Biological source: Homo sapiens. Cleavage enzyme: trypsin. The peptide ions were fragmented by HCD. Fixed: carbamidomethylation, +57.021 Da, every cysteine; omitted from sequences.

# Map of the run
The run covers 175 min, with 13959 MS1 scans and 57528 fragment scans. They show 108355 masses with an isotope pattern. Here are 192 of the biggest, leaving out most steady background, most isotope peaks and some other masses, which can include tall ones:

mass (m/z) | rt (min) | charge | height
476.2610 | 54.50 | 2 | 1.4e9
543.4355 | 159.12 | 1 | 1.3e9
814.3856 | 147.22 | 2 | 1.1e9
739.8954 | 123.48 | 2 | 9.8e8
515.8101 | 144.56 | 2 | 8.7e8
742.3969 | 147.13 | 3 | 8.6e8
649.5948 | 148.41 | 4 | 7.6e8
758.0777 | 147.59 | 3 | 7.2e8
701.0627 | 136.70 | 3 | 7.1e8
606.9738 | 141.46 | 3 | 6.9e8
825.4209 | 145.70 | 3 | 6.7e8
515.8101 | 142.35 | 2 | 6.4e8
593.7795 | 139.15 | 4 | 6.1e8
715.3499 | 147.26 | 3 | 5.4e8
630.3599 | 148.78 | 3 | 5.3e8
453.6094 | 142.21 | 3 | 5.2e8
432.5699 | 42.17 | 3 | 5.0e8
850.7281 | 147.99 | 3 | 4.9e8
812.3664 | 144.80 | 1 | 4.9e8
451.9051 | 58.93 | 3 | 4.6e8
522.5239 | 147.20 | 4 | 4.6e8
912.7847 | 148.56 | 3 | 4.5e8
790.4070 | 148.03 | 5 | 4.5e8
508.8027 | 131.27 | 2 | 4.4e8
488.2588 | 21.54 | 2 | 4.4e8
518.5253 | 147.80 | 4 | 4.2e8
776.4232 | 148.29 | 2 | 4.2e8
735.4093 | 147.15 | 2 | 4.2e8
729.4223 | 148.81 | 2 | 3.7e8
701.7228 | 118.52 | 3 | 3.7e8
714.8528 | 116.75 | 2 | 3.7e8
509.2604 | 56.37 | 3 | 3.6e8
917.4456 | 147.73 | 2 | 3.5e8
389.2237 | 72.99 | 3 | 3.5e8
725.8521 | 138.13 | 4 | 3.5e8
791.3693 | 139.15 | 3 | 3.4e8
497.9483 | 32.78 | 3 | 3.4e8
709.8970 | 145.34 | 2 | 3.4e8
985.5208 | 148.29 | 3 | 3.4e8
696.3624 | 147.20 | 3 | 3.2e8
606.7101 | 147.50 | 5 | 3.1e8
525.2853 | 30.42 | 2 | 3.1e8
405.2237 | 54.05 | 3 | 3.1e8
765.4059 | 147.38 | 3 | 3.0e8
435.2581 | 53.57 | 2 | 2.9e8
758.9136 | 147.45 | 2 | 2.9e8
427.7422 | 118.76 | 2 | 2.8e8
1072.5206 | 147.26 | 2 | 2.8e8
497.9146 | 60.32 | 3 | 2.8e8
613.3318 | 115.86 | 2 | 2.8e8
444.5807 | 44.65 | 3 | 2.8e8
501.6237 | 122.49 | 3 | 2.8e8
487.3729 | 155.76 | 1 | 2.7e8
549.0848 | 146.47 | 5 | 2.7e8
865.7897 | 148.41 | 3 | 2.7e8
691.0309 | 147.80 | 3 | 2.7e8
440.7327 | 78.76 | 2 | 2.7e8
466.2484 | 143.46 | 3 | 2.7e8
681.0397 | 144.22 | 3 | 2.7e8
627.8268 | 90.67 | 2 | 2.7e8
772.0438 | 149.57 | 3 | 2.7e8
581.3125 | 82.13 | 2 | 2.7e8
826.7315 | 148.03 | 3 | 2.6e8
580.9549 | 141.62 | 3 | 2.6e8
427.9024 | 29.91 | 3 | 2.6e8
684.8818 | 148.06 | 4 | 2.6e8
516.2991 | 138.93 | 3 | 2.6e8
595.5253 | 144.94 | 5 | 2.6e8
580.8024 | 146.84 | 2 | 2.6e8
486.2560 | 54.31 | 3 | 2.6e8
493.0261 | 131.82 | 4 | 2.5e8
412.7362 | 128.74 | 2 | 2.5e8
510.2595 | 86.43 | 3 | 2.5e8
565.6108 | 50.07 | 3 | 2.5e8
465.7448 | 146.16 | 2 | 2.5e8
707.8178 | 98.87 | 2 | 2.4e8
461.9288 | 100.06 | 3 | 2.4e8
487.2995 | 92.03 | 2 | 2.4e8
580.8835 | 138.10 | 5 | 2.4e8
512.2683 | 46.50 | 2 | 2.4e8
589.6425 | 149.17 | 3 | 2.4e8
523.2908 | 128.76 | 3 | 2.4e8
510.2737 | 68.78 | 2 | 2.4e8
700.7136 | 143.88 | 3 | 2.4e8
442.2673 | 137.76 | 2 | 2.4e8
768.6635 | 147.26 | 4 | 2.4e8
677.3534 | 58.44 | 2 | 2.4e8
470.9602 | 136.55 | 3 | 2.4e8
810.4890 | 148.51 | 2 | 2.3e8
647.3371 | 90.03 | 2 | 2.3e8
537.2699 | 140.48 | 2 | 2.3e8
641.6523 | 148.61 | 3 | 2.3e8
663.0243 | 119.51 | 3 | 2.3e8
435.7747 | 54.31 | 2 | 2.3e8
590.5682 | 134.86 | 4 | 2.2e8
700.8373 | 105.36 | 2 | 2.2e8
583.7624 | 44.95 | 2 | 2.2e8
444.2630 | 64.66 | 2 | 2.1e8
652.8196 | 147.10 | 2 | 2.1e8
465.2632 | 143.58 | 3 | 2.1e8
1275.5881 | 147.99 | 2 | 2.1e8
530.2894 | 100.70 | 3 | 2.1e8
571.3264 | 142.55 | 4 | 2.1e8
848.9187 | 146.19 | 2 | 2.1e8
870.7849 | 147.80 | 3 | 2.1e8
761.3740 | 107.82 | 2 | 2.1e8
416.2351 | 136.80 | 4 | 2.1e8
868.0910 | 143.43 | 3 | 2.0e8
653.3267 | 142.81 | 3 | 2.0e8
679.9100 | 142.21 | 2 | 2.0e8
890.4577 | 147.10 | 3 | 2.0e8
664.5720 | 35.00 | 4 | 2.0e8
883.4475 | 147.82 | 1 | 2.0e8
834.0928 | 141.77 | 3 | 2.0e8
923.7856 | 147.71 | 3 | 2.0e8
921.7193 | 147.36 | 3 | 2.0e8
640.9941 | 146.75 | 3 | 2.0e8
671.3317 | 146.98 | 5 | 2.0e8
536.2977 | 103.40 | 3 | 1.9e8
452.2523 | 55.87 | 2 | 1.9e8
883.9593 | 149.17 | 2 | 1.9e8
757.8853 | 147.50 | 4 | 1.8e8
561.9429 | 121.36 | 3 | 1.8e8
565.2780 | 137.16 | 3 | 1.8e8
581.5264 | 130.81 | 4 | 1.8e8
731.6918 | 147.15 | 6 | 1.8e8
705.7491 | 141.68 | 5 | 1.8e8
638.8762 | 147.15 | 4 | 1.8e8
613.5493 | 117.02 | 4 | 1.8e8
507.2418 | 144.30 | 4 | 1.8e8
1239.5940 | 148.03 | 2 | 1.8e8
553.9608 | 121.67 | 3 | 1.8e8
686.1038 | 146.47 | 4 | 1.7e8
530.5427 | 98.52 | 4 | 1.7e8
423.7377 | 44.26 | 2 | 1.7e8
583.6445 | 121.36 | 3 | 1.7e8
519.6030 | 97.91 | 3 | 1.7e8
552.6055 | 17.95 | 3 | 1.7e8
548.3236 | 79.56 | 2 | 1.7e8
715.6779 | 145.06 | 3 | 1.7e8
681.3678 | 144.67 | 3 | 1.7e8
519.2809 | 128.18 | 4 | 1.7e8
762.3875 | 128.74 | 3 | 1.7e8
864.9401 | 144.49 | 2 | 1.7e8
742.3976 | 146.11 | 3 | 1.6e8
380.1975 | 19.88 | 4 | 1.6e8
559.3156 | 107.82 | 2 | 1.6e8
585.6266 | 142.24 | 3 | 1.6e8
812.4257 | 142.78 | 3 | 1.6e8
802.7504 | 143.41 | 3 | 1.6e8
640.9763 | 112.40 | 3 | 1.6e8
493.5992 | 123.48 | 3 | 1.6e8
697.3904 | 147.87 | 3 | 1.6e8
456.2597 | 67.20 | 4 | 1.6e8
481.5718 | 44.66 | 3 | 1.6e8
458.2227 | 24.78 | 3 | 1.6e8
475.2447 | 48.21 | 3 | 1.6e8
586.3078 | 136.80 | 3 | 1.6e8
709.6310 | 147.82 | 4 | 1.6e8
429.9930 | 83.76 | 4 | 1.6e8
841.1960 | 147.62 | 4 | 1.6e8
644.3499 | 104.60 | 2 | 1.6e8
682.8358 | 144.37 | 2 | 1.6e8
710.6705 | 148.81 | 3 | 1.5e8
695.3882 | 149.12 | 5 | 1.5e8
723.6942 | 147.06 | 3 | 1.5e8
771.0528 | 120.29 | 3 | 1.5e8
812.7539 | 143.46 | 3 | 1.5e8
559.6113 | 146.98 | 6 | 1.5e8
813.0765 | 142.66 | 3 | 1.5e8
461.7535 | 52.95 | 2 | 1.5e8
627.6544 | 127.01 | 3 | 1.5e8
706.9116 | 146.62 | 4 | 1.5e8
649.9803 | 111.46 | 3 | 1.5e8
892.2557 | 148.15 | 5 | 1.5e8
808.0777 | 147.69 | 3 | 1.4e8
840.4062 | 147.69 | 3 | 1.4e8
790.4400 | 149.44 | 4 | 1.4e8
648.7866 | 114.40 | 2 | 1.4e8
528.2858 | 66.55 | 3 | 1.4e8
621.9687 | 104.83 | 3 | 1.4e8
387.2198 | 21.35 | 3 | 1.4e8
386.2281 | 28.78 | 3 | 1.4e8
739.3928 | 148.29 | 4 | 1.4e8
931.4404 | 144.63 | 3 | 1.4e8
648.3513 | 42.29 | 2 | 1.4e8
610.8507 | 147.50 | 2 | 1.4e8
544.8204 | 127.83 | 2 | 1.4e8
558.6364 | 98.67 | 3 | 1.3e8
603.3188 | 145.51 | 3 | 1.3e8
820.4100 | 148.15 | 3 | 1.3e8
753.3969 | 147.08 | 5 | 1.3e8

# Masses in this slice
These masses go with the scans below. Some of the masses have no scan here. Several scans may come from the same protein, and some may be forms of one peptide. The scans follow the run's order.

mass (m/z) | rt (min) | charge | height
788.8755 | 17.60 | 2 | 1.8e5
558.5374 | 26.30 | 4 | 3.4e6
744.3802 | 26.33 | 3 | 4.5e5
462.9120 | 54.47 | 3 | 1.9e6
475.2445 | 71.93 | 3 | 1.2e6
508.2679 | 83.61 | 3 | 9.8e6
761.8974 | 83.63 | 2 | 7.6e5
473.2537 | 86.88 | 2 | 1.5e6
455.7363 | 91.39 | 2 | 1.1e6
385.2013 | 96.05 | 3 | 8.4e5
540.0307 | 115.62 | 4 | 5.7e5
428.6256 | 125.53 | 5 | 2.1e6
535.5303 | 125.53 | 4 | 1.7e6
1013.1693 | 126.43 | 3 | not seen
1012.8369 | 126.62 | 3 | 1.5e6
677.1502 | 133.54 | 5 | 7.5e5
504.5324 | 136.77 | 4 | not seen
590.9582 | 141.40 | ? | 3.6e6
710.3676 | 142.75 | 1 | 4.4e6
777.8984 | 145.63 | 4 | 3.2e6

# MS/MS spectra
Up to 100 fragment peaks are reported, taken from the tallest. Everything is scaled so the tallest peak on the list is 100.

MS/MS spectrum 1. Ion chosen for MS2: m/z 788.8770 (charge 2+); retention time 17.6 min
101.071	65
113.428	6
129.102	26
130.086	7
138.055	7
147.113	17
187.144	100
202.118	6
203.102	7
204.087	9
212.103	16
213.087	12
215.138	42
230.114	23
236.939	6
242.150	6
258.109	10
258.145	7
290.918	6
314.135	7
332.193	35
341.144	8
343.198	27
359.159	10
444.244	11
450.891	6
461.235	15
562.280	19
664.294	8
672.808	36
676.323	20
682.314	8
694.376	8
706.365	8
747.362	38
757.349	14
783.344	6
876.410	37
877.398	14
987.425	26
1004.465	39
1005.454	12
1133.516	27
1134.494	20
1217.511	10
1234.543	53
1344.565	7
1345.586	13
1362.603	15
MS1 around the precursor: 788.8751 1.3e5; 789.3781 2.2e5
Peptide candidates:
  TLQTEQEANTEGQK	firm
Source protein: A-kinase anchor protein 9 (AKAP9, Q99996)
Explained peaks:
a2	187.144
imm Q	101.071
y11	1234.543
b2	215.138
y9	1004.465
y7	747.362
y8	876.410
y12-18^2	672.808
y3	332.193
y10	1133.516
b3	343.198
y9-17	987.425
y1-18	129.102
int QT	230.114
y6	676.323
y5	562.280
y1	147.113
int QT-18	212.103
y4	461.235
y12	1362.603
y12-17	1345.586
b4	444.244
int QTE	359.159
int EQ	258.109
y11-17	1217.511
int QTE-18	341.144
y2-17	258.145
y1-17	130.086
int LQ	242.150
int QT-28	202.118

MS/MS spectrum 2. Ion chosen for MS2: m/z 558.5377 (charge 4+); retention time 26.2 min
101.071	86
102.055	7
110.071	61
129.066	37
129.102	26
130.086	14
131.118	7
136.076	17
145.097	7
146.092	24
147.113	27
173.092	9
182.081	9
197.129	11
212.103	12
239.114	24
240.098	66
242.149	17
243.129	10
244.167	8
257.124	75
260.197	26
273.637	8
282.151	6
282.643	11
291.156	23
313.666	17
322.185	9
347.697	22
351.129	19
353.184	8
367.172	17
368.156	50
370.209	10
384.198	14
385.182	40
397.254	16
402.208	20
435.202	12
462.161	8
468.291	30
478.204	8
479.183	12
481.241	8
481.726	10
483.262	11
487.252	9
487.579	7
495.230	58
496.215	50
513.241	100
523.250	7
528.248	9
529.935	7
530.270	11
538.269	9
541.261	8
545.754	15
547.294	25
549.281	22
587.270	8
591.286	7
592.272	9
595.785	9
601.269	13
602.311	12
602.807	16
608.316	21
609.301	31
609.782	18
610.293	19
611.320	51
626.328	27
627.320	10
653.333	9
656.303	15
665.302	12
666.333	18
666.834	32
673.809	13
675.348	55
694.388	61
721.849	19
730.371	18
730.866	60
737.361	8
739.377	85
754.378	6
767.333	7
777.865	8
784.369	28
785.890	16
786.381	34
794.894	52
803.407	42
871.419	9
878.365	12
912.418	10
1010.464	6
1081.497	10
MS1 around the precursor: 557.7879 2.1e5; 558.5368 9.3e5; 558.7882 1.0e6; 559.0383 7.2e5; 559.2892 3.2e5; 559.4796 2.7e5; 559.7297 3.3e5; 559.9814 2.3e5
Peptide candidates:
  QQQQLQQQQQRDPEAHIK	firm
Source protein: Misshapen-like kinase 1 (MINK1, Q8N4C8)
Explained peaks:
b4	513.241
a1	101.071
y12^2	739.377
b2	257.124
b2-17	240.098
imm H	110.071
y6	694.388
y12-17^2	730.866
b4-18	495.230
y11^2	675.348
y13-17^2	794.894
y10^2	611.320
b3-17	368.156
b4-17	496.215
y13^2	803.407
b3	385.182
y11-17^2	666.834
b5-17	609.301
y4	468.291
b5	626.328
y1	147.113
y1-18	129.102
y2	260.197
y9^2	547.294
b2-18	239.114
y6^2	347.697
b5-18	608.316
y12-18^2	730.371
int QL	242.149
b3-18	367.172
y10-17^2	602.807
y3	397.254
y1-17	130.086
y10-18^2	602.311
y8^2	483.262
int QQL	370.209
int QQRD	528.248
int AHI	322.185
b6-17	737.361
imm E	102.055
b6	754.378

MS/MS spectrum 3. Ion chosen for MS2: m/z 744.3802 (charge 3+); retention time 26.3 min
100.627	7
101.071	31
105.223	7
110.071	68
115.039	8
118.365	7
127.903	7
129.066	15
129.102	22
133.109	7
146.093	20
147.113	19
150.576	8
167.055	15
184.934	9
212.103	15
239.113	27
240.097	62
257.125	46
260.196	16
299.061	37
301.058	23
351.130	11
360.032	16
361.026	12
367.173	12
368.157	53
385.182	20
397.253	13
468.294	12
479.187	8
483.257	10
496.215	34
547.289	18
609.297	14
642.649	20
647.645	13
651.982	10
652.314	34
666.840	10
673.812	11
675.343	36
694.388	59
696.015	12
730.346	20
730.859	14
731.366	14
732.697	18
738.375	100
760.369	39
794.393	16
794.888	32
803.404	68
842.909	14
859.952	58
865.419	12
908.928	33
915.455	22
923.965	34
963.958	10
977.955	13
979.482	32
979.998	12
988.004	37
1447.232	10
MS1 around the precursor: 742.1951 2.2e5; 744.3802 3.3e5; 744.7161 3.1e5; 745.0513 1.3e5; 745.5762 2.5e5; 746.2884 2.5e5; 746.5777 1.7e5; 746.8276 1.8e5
The same neutral mass as scan 2, in a different charge state and at about the same time. Recurring here: that scan's y2, y3, y4, y6, y8^2, y9^2, y11^2 and y13^2.
Peptide candidates:
  QQQQLQQQQQRDPEAHIK	firm
Source protein: Misshapen-like kinase 1 (MINK1, Q8N4C8)
Explained peaks:
precursor-18^3	738.375
imm H	110.071
y13^2	803.404
b2-17	240.097
y6	694.388
y14^2	859.952
b3-17	368.157
b2	257.125
b12-18^2	760.369
y16^2	988.004
y11^2	675.343
b4-17	496.215
y15^2	923.965
b15-18^2	908.928
y16-17^2	979.482
y13-17^2	794.888
a1	101.071
b2-18	239.113
y1-18	129.102
y15-17^2	915.455
b3	385.182
y1	147.113
y9^2	547.289
y13-18^2	794.393
y2	260.196
b5-17	609.297
y12-17^2 M+1	731.366
y12-17^2	730.859
y3	397.253
b16-17^2	977.955
y4	468.294
b3-18	367.173
b7-17	865.419
y8^2	483.257
y11-17^2	666.840

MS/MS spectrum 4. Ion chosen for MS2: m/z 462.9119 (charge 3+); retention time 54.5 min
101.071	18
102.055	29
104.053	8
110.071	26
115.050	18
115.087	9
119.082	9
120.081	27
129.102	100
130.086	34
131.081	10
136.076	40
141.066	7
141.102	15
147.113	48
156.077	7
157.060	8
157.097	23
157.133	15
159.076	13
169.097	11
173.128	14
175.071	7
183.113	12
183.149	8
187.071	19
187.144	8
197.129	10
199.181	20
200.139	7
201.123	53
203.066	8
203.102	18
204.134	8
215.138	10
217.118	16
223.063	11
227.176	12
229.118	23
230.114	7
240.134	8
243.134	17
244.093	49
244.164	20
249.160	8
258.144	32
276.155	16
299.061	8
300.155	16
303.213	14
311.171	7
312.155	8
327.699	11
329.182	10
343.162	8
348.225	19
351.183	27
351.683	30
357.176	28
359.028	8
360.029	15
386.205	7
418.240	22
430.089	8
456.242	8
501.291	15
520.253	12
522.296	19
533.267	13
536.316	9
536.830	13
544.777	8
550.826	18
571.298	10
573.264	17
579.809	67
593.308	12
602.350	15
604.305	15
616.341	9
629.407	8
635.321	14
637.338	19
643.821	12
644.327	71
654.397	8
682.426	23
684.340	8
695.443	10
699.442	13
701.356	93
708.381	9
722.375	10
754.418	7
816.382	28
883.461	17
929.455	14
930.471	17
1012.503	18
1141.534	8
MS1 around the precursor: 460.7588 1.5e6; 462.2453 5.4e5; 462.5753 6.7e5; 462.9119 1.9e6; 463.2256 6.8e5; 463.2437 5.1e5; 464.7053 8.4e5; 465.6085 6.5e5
Peptide candidates:
  VEDLQRQLEEK	firm
Source protein: A-kinase anchor protein 9 (AKAP9, Q99996)
Explained peaks:
y1-18	129.102
y10^2	644.327
y9^2	579.809
a2	201.123
y1	147.113
y1-17	130.086
y2-18	258.144
imm E	102.055
int DLQ	357.176
b2	229.118
y8^2	522.296
y3^2	203.102
imm Q	101.071
y2	276.155
y10-18^2	635.321
y9-17^2	571.298

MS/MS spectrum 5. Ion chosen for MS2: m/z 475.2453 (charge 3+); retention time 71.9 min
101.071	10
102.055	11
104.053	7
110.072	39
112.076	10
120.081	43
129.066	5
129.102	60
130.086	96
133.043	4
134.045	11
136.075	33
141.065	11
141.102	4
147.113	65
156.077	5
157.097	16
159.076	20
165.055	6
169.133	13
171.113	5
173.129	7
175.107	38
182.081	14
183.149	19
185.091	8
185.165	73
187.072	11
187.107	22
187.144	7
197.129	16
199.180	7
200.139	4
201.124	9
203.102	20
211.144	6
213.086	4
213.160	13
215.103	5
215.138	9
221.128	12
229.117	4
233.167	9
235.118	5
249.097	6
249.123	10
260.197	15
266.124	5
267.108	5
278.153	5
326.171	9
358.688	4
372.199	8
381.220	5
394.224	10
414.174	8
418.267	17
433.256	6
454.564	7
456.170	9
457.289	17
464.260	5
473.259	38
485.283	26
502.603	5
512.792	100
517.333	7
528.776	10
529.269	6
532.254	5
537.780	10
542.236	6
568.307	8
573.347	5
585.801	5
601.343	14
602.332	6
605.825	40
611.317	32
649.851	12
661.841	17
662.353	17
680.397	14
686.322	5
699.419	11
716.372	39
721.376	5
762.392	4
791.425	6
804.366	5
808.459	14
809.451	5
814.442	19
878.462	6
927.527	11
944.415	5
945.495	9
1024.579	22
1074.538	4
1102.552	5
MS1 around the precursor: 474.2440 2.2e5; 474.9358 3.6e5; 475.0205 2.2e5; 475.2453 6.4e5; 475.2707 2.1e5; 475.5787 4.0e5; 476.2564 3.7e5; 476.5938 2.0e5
Peptide candidates:
  TTFEHQYVSAIK	firm
Source protein: Guanine nucleotide-binding protein subunit alpha-11 (GNA11, P29992)
Explained peaks:
y1-17	130.086
y1	147.113
y1-18	129.102
imm F	120.081
imm H	110.072
a2	175.107
y8^2	473.259
imm Y	136.075
y10^2	611.317
b2	203.102
y4	418.267
y11^2	661.841
y2	260.197
y6	680.397
y7	808.459
imm E	102.055
y9^2	537.780
imm Q	101.071
y9-18^2	528.776
y4-17^2	201.124
b2-18	185.091
int FEH	414.174
y5	517.333
int FEHQ	542.236
y9-17^2	529.269
y7-17	791.425
y8-18^2	464.260

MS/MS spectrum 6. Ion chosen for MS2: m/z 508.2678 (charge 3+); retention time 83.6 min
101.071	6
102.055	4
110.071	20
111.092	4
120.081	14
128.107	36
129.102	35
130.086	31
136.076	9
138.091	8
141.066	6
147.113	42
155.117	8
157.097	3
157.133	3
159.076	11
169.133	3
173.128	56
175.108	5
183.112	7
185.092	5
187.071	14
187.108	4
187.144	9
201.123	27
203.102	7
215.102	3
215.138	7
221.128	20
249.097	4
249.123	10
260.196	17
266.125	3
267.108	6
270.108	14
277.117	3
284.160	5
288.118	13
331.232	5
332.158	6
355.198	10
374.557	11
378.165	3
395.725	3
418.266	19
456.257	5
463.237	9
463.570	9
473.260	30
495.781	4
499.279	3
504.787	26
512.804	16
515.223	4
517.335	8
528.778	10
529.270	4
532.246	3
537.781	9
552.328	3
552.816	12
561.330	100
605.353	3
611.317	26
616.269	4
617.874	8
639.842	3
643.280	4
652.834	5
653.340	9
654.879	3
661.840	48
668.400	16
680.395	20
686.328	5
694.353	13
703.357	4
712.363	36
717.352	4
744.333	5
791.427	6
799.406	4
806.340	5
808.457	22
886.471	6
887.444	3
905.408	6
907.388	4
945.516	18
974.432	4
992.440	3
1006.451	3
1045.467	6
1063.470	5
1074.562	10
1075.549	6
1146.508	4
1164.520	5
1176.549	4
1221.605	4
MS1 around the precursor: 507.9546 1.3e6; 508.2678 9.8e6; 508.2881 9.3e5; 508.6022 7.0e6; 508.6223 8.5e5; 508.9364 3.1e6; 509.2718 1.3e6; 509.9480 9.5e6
Compared with scan 5, this peptide measures about 99.07 Da heavier. Recurring here: scan 5's y4, y5, y6, y7, y8^2, y9^2, y10^2 and y11^2.
Peptide candidates:
  VTTFEHQYVSAIK	firm
Source protein: Guanine nucleotide-binding protein subunit alpha-11 (GNA11, P29992)
Explained peaks:
a2	173.128
y11^2	661.840
y1	147.113
y12^2	712.363
y1-18	129.102
y1-17	130.086
y8^2	473.260
b2	201.123
y10^2	611.317
y7	808.457
y6	680.395
imm H	110.071
int TF-28	221.128
y4	418.266
y8	945.516
y2	260.196
imm F	120.081
int SA	159.076
int TF	249.123
y9-18^2	528.778
y9	1074.562
y9^2	537.781
imm Y	136.076
y5	517.335
b2-18	183.112
int TT	203.102
int SA-18	141.066
int EH	267.108
y7-17	791.427
imm Q	101.071
y3	331.232
int TT-18	185.092
int TT-28	175.108
y11-18^2	652.834
b3-18	284.160
int VS	187.108
int TFEH	515.223
int EH-18	249.097
imm E	102.055
y12-18^2	703.357
y9-17^2	529.270
y7-18^2	395.725
int HQ	266.125
b8	1006.451
int TFE	378.165
int FE	277.117

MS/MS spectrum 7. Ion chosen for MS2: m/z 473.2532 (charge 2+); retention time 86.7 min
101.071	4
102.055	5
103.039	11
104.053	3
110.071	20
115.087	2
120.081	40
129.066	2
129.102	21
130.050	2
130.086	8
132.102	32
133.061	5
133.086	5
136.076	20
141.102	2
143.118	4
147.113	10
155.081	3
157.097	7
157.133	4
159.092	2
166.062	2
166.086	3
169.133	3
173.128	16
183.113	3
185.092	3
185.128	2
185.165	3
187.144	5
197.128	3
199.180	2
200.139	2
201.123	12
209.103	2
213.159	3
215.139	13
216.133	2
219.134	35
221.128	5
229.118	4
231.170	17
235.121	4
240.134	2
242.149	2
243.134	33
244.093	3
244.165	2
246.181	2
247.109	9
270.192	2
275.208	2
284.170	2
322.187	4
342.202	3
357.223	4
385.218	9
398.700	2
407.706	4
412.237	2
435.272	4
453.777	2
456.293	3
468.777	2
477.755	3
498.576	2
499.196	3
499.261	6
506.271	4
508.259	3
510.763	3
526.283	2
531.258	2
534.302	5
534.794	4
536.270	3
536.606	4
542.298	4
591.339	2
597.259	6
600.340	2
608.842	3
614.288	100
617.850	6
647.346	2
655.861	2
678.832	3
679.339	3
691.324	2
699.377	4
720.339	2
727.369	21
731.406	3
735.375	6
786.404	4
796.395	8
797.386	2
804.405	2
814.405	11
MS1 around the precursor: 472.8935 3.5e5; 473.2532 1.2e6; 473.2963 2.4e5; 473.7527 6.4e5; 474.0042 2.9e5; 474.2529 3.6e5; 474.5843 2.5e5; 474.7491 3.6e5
Peptide candidates:
  RLDNDISL	firm
Source protein: [Pyruvate dehydrogenase [acetyl-transferring]]-phosphatase 1, mitochondrial (PDP1, Q9P0J1)
Explained peaks:
b5	614.288
y2	219.134
y1	132.102
b6	727.369
y2-18	201.123
b7	814.405
b3	385.218
b7-18	796.395
b5-17	597.259
b4	499.261
a7	786.404
a6	699.377
b7^2	407.706
a3	357.223
b7-18^2	398.700
b2	270.192

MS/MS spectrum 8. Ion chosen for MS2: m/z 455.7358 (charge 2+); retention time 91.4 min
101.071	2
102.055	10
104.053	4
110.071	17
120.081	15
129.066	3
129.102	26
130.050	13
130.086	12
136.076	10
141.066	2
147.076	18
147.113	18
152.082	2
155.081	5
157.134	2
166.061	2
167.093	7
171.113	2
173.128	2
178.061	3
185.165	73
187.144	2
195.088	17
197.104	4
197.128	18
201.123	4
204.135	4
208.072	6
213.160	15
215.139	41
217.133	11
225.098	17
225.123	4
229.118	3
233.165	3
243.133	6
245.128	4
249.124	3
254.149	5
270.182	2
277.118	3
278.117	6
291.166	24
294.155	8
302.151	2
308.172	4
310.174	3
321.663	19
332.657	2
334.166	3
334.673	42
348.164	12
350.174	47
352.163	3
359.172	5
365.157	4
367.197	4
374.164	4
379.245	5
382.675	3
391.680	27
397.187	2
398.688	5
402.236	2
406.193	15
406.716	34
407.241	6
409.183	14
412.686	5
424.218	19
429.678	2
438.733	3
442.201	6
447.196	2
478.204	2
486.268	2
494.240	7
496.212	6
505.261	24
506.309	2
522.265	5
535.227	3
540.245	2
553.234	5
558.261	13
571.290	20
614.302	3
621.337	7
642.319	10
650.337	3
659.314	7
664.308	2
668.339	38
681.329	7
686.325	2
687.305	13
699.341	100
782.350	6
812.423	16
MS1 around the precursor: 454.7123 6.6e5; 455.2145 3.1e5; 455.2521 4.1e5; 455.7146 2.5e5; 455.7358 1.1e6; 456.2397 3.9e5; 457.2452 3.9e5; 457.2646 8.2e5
Peptide candidates:
  ELPFGGYK	firm
Source protein: 4-trimethylaminobutyraldehyde dehydrogenase (ALDH9A1, P49189)
Explained peaks:
y3-17	350.174
y6^2	334.673
a2	215.139
y6	668.339
y1-18	129.102
y5	571.290
y4	424.218
y1	147.113
imm F	120.081
y1-17	130.086
imm Y	136.076
a1	102.055
b2	243.133
int PFGG	359.172
y3	367.197
b2-18	225.123
y2	310.174
int PFG	302.151

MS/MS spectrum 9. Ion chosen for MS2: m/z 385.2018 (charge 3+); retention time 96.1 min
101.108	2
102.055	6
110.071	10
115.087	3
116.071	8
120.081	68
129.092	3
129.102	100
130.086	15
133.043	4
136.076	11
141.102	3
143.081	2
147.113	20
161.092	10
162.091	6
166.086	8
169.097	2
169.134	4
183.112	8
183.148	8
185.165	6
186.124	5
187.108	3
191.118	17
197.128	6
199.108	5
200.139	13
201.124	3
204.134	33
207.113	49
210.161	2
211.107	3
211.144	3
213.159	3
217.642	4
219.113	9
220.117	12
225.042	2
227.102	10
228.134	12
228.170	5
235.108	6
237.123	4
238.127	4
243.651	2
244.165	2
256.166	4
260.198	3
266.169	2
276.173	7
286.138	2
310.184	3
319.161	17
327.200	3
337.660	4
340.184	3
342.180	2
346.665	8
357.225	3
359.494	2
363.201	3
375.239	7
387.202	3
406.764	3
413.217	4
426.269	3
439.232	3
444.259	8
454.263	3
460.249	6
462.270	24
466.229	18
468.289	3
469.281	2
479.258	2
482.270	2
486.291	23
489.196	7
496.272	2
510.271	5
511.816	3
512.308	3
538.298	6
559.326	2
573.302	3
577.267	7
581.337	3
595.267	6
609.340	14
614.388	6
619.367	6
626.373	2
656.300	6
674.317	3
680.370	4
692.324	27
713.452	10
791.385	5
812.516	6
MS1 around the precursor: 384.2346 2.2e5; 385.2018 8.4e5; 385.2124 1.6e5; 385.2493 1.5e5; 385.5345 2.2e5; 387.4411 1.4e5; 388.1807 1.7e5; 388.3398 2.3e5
Peptide candidates:
  SFKVPEFDGK	firm
Source protein: [Pyruvate dehydrogenase [acetyl-transferring]]-phosphatase 1, mitochondrial (PDP1, Q9P0J1)
Explained peaks:
y1-18	129.102
imm F	120.081
a2	207.113
y2	204.134
y6	692.324
b4	462.270
y1	147.113
y4	466.229
y3	319.161
y1-17	130.086
b4-18	444.259
y6^2	346.665
int PEFD	489.196
y5-18	577.267
int FKV	375.239
imm E	102.055
y5	595.267
b2	235.108
y8^2	460.249
y2-18	186.124
y7	791.385
y6-18^2	337.660
b3	363.201
int KVPE	454.263
y6-18	674.317
y2-17	187.108
b5	559.326
imm K	101.108

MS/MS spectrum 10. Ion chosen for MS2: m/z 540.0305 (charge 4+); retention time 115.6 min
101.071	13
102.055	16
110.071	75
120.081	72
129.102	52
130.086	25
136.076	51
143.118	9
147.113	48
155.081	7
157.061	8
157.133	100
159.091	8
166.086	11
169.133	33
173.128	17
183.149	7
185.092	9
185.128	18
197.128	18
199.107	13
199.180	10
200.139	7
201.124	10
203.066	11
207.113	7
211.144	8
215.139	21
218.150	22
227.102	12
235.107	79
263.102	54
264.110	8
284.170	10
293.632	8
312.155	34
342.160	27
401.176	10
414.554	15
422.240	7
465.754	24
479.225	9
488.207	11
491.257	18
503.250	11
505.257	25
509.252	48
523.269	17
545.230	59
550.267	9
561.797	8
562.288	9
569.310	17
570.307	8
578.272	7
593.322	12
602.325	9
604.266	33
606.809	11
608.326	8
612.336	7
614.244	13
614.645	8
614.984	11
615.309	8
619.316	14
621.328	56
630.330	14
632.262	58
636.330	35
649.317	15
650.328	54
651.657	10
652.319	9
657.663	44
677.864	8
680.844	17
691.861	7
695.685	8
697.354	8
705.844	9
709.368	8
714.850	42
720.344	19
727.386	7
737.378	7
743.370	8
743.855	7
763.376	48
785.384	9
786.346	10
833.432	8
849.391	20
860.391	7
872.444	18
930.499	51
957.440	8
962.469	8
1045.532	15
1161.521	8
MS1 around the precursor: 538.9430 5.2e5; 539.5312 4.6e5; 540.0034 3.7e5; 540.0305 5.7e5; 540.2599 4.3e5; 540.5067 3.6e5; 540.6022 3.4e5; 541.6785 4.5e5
Peptide candidates:
  AIEIRSVETGHLDGVFM[Oxidation]HK at M+2	good
Source protein: Misshapen-like kinase 1 (MINK1, Q8N4C8) (or a close relative)
Explained peaks:
a2	157.133
imm H	110.071
imm F	120.081
y1-18	129.102
y1	147.113
y17^3	657.663
y1-17	130.086
y7	849.391
b2	185.128
imm E	102.055
y16^3 M+1	614.984
y2	284.170
y9^2	550.267
y16^3	614.645
y8	962.469
y13^2	743.370
y4	578.272

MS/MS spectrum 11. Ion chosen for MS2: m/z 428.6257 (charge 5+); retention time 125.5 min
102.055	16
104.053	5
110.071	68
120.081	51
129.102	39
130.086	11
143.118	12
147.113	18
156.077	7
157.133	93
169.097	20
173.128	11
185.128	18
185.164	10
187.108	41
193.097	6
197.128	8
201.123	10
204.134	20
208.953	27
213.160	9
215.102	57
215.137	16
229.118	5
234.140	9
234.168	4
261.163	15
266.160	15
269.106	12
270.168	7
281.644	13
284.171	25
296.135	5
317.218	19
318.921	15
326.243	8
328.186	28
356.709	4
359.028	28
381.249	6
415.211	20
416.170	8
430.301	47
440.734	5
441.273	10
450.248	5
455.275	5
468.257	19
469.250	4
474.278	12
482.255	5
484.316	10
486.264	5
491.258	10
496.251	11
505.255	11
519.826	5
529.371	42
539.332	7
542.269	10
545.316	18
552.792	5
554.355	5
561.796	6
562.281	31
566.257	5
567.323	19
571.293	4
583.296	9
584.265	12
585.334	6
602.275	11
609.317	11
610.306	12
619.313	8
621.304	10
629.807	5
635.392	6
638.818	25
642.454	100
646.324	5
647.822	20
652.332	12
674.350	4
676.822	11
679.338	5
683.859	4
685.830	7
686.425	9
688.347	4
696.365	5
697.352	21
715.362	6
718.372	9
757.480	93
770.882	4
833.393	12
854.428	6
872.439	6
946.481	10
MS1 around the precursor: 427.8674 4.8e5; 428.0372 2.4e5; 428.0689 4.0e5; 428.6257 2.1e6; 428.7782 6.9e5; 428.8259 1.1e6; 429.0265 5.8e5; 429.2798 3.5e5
Peptide candidates:
  AIEIRSVETGHLDGVFMHK	firm
Source protein: Misshapen-like kinase 1 (MINK1, Q8N4C8) (or a close relative)
Explained peaks:
a2	157.133
imm H	110.071
imm F	120.081
y1-18	129.102
y4	562.281
y2	284.171
y3	415.211
b2	185.128
y1	147.113
imm E	102.055
y2-18	266.160
y4^2	281.644
y17^3	652.332
y7	833.393
y1-17	130.086
y12-18^2	676.822
y16^3	609.317
y8	946.481
y11^2	621.304
y9^2	542.269
y6	718.372
b17^3	619.313
y12^2	685.830
int EIRS	486.264
imm M	104.053
int TGH	296.135

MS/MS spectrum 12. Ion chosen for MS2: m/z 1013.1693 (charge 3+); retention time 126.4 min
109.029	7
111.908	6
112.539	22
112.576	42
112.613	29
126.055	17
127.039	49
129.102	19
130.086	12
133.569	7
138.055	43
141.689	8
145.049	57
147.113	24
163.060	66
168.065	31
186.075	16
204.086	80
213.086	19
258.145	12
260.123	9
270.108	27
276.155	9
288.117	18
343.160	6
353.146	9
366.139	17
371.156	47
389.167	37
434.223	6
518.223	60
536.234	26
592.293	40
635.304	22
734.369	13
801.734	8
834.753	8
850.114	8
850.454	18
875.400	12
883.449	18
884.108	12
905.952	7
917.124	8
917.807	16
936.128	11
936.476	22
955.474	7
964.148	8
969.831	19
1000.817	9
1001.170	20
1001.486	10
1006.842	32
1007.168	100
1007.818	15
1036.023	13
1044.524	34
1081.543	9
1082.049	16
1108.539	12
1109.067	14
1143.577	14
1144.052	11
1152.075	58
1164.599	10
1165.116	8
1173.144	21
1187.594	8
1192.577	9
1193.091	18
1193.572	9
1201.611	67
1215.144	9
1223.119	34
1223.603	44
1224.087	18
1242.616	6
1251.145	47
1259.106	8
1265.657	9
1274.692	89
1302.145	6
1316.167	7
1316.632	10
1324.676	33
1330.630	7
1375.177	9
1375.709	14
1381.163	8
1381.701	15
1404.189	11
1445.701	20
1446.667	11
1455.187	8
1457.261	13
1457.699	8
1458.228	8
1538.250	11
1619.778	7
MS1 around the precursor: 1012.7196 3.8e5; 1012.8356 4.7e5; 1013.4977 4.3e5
Peptide candidates: unknown

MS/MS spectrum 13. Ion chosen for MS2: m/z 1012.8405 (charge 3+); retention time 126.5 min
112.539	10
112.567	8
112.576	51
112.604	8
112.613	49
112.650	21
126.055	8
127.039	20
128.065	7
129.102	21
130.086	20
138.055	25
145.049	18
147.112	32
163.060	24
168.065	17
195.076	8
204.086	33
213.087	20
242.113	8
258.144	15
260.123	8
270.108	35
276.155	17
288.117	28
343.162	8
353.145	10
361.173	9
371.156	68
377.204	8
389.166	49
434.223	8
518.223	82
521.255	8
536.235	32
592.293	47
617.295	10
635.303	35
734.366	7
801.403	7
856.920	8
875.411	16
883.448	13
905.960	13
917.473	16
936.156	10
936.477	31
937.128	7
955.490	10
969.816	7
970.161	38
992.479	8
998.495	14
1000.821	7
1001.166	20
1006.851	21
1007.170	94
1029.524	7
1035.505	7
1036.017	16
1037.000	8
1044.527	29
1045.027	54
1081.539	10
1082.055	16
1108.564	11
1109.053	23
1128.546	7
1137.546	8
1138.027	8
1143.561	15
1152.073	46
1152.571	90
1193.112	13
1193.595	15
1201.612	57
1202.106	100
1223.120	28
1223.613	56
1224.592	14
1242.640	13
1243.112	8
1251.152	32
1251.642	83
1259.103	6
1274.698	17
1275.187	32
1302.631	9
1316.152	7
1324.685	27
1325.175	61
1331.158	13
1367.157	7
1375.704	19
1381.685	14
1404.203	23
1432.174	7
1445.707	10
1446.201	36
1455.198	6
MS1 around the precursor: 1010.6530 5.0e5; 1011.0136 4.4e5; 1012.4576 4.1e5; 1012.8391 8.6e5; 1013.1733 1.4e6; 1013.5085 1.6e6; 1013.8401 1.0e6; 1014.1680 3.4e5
Peptide candidates:
  [Acetyl]-STGTFVVSQPLNYRGGARVEPADASGTEK	firm
Source protein: 4-trimethylaminobutyraldehyde dehydrogenase (ALDH9A1, P49189)
Explained peaks:
y23^2 M+1	1202.106
precursor-17^3	1007.170
y22^2 M+1	1152.571
b5-18	518.223
b4-18	371.156
y25^2 M+1	1325.175
y23^2	1201.612
b23^2 M+1	1223.613
y20^2 M+1	1045.027
b4	389.166
y6	592.293
y22^2	1152.073
b6	635.303
b3-18	270.108
y1	147.112
b5	536.235
y24^2	1251.152
y20^2	1044.527
b23^2	1223.120
b3	288.117
y25^2	1324.685
y1-18	129.102
precursor-18^3	1006.851
y1-17	130.086
b2-18	213.087
y2	276.155
y9	875.411
y20-17^2	1036.017
y22-17^2	1143.561
y2-18	258.144
y23-17^2	1193.112
y24-17^2	1242.640
y21^2	1108.564
b6-18	617.295
b20^2	1081.539
b28^2	1445.707
a4	361.173
y4	434.223
a3	260.123
y5	521.255
y3	377.204
y25-17^2	1316.152
b7	734.366
y20-18^2	1035.505

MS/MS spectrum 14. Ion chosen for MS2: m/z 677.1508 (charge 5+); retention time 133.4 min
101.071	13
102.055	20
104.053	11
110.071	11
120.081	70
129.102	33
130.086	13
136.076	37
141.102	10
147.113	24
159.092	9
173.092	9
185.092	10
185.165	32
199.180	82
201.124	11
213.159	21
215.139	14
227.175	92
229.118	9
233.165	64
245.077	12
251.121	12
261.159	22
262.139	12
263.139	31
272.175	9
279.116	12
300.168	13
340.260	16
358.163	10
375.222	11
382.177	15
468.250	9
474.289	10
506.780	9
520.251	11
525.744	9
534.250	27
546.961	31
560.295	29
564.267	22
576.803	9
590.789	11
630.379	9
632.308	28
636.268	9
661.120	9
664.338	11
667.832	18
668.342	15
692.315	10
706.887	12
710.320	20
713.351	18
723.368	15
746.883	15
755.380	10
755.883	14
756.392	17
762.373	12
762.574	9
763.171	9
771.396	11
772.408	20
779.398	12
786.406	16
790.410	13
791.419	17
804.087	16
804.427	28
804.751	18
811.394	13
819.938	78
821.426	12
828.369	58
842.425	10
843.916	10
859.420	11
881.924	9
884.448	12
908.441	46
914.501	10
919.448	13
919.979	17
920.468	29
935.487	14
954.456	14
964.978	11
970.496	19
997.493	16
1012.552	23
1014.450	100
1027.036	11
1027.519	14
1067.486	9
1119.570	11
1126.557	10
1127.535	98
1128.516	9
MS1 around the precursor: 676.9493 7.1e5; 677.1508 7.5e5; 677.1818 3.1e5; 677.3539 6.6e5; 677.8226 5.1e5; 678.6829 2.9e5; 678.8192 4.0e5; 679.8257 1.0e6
Peptide candidates:
  FIPPNYHTPPYLTAEPEVTYHRLRPQDK at M+2	good
Source protein: [Pyruvate dehydrogenase [acetyl-transferring]]-phosphatase 1, mitochondrial (PDP1, Q9P0J1)
Explained peaks:
y13^2	819.938
imm F	120.081
a2	233.165
imm Y	136.076
y1-18	129.102
y13^3	546.961
y20^3 M+1	804.427
y1	147.113
b2	261.159
int PPNYHT	710.320
imm E	102.055
y15^2	919.979
y20^3	804.087
y1-17	130.086
imm Q	101.071
y2	262.139
y11^2	706.887
b13^2	771.396
y17^2	1027.036
imm H	110.071

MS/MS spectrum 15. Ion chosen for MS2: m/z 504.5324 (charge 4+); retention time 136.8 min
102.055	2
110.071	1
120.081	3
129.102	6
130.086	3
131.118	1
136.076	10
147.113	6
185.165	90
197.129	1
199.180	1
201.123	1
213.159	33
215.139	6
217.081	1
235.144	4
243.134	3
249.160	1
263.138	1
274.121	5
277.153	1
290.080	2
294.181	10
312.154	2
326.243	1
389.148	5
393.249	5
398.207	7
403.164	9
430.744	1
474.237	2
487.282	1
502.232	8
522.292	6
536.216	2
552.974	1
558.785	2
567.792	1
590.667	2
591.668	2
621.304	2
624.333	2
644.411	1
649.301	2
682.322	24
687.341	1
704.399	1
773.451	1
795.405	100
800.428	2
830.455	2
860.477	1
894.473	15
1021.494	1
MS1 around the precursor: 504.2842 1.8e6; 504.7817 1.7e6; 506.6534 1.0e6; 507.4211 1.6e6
Peptide candidates:
  LELSQRLSDLSEQLKQK	good
Source protein: A-kinase anchor protein 9 (AKAP9, Q99996)
Explained peaks:
y1-18	129.102
a2	215.139
y1	147.113
b2	243.134
y1-17	130.086
y15^3	591.668
y14^2	830.455
imm E	102.055
y7	860.477
y8^2	487.282
y5	644.411
y6	773.451
y7^2	430.744
Probably mixed in: LVLCEVFK (2+), giving b2 213.159, y2 294.181, b3 326.243, y3 393.249, y4 522.292, y5 682.322, y6 795.405, y7 894.473

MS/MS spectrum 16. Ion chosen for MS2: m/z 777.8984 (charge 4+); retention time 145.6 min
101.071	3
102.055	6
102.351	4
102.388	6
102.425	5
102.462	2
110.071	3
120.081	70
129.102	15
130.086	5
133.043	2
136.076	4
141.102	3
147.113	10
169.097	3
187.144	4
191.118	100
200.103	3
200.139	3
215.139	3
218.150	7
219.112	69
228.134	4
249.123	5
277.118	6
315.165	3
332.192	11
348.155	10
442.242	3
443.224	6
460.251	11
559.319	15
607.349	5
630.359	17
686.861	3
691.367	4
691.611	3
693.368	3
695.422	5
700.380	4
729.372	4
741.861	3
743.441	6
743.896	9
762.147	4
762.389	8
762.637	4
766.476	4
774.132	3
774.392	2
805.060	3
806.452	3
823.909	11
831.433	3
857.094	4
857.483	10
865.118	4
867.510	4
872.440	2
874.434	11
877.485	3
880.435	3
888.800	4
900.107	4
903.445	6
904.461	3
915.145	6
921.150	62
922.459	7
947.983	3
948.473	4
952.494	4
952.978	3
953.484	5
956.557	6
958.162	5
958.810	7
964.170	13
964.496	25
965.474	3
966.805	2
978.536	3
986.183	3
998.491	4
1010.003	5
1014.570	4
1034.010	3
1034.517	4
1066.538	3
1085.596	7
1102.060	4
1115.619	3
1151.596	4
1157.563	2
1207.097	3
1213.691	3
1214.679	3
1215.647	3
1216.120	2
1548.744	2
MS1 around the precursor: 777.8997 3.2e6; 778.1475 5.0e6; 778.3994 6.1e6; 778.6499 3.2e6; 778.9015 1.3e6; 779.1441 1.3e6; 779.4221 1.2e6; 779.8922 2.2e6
Peptide candidates:
  AFEPATGRVIATFTCSGEKEVNLAVQNAK	firm
Source protein: 4-trimethylaminobutyraldehyde dehydrogenase (ALDH9A1, P49189)
Explained peaks:
a2	191.118
imm F	120.081
b2	219.112
y26^3	921.150
y27^3 M+1	964.496
y6	630.359
y1-18	129.102
y5	559.319
y27^3	964.170
y16^2	874.434
y4	460.251
y3	332.192
y15^2	823.909
b3	348.155
y8	857.483
y1	147.113
y14^2	743.896
y2	218.150
y10	1085.596
y4-17	443.224
imm E	102.055
int FE	277.118
y7	743.441
y9	956.557
y1-17	130.086
y11^2	607.349
int TF	249.123
y25^3	888.800
y19^2 M+1	1034.517
y24^3	865.118
int NL	228.134
y13^2	700.380
y18^2	998.491
y3-17	315.165
imm Q	101.071
int PA	169.097
y4-18	442.242
y11	1213.691
y2-18	200.139
y19^2	1034.010
int PA-28	141.102
y23^3	831.433
imm C(cam)	133.043

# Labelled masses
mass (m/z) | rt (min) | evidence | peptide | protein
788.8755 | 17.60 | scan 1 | TLQTEQEANTEGQK | AKAP9
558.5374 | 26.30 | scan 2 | QQQQLQQQQQRDPEAHIK | MINK1
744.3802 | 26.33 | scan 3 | QQQQLQQQQQRDPEAHIK | MINK1
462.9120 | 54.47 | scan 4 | VEDLQRQLEEK | AKAP9
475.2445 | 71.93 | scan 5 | TTFEHQYVSAIK | GNA11
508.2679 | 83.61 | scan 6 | VTTFEHQYVSAIK | GNA11
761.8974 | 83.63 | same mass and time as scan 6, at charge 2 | VTTFEHQYVSAIK | GNA11
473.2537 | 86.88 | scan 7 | RLDNDISL | PDP1
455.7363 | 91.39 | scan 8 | ELPFGGYK | ALDH9A1
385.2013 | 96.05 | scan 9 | SFKVPEFDGK | PDP1
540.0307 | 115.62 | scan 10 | AIEIRSVETGHLDGVFM[Oxidation]HK at M+2 | MINK1 (or a close relative)
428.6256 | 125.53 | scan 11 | AIEIRSVETGHLDGVFMHK | MINK1 (or a close relative)
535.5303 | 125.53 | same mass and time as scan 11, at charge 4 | AIEIRSVETGHLDGVFMHK | MINK1 (or a close relative)
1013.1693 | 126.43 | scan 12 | unassigned | -
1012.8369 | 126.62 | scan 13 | [Acetyl]-STGTFVVSQPLNYRGGARVEPADASGTEK | ALDH9A1
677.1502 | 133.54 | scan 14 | FIPPNYHTPPYLTAEPEVTYHRLRPQDK at M+2 | PDP1
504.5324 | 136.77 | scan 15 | LELSQRLSDLSEQLKQK | AKAP9
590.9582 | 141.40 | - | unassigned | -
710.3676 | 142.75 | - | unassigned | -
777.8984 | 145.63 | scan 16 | AFEPATGRVIATFTCSGEKEVNLAVQNAK | ALDH9A1

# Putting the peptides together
- Scans 1, 4 and 15: 3 peptides of A-kinase anchor protein 9 (AKAP9, Q99996). These scans cover residues 953-969, 3390-3403 and 3412-3422 of its 3907 residues.
- Scans 2, 3, 10 and 11: 2 peptides of Misshapen-like kinase 1 (MINK1, Q8N4C8). These scans cover residues 371-388 and 1273-1291 of its 1332 residues. 1 of the peptides could also come from a close relative.
- Scans 5 and 6: 2 peptides of Guanine nucleotide-binding protein subunit alpha-11 (GNA11, P29992). These scans cover residues 121-133 of its 359 residues.
- Scans 7, 9 and 14: 3 peptides of [Pyruvate dehydrogenase [acetyl-transferring]]-phosphatase 1, mitochondrial (PDP1, Q9P0J1). These scans cover residues 95-104, 242-249 and 384-411 of its 537 residues.
- Scans 8, 13 and 16: 3 peptides of 4-trimethylaminobutyraldehyde dehydrogenase (ALDH9A1, P49189). These scans cover residues 2-59 and 454-461 of its 494 residues.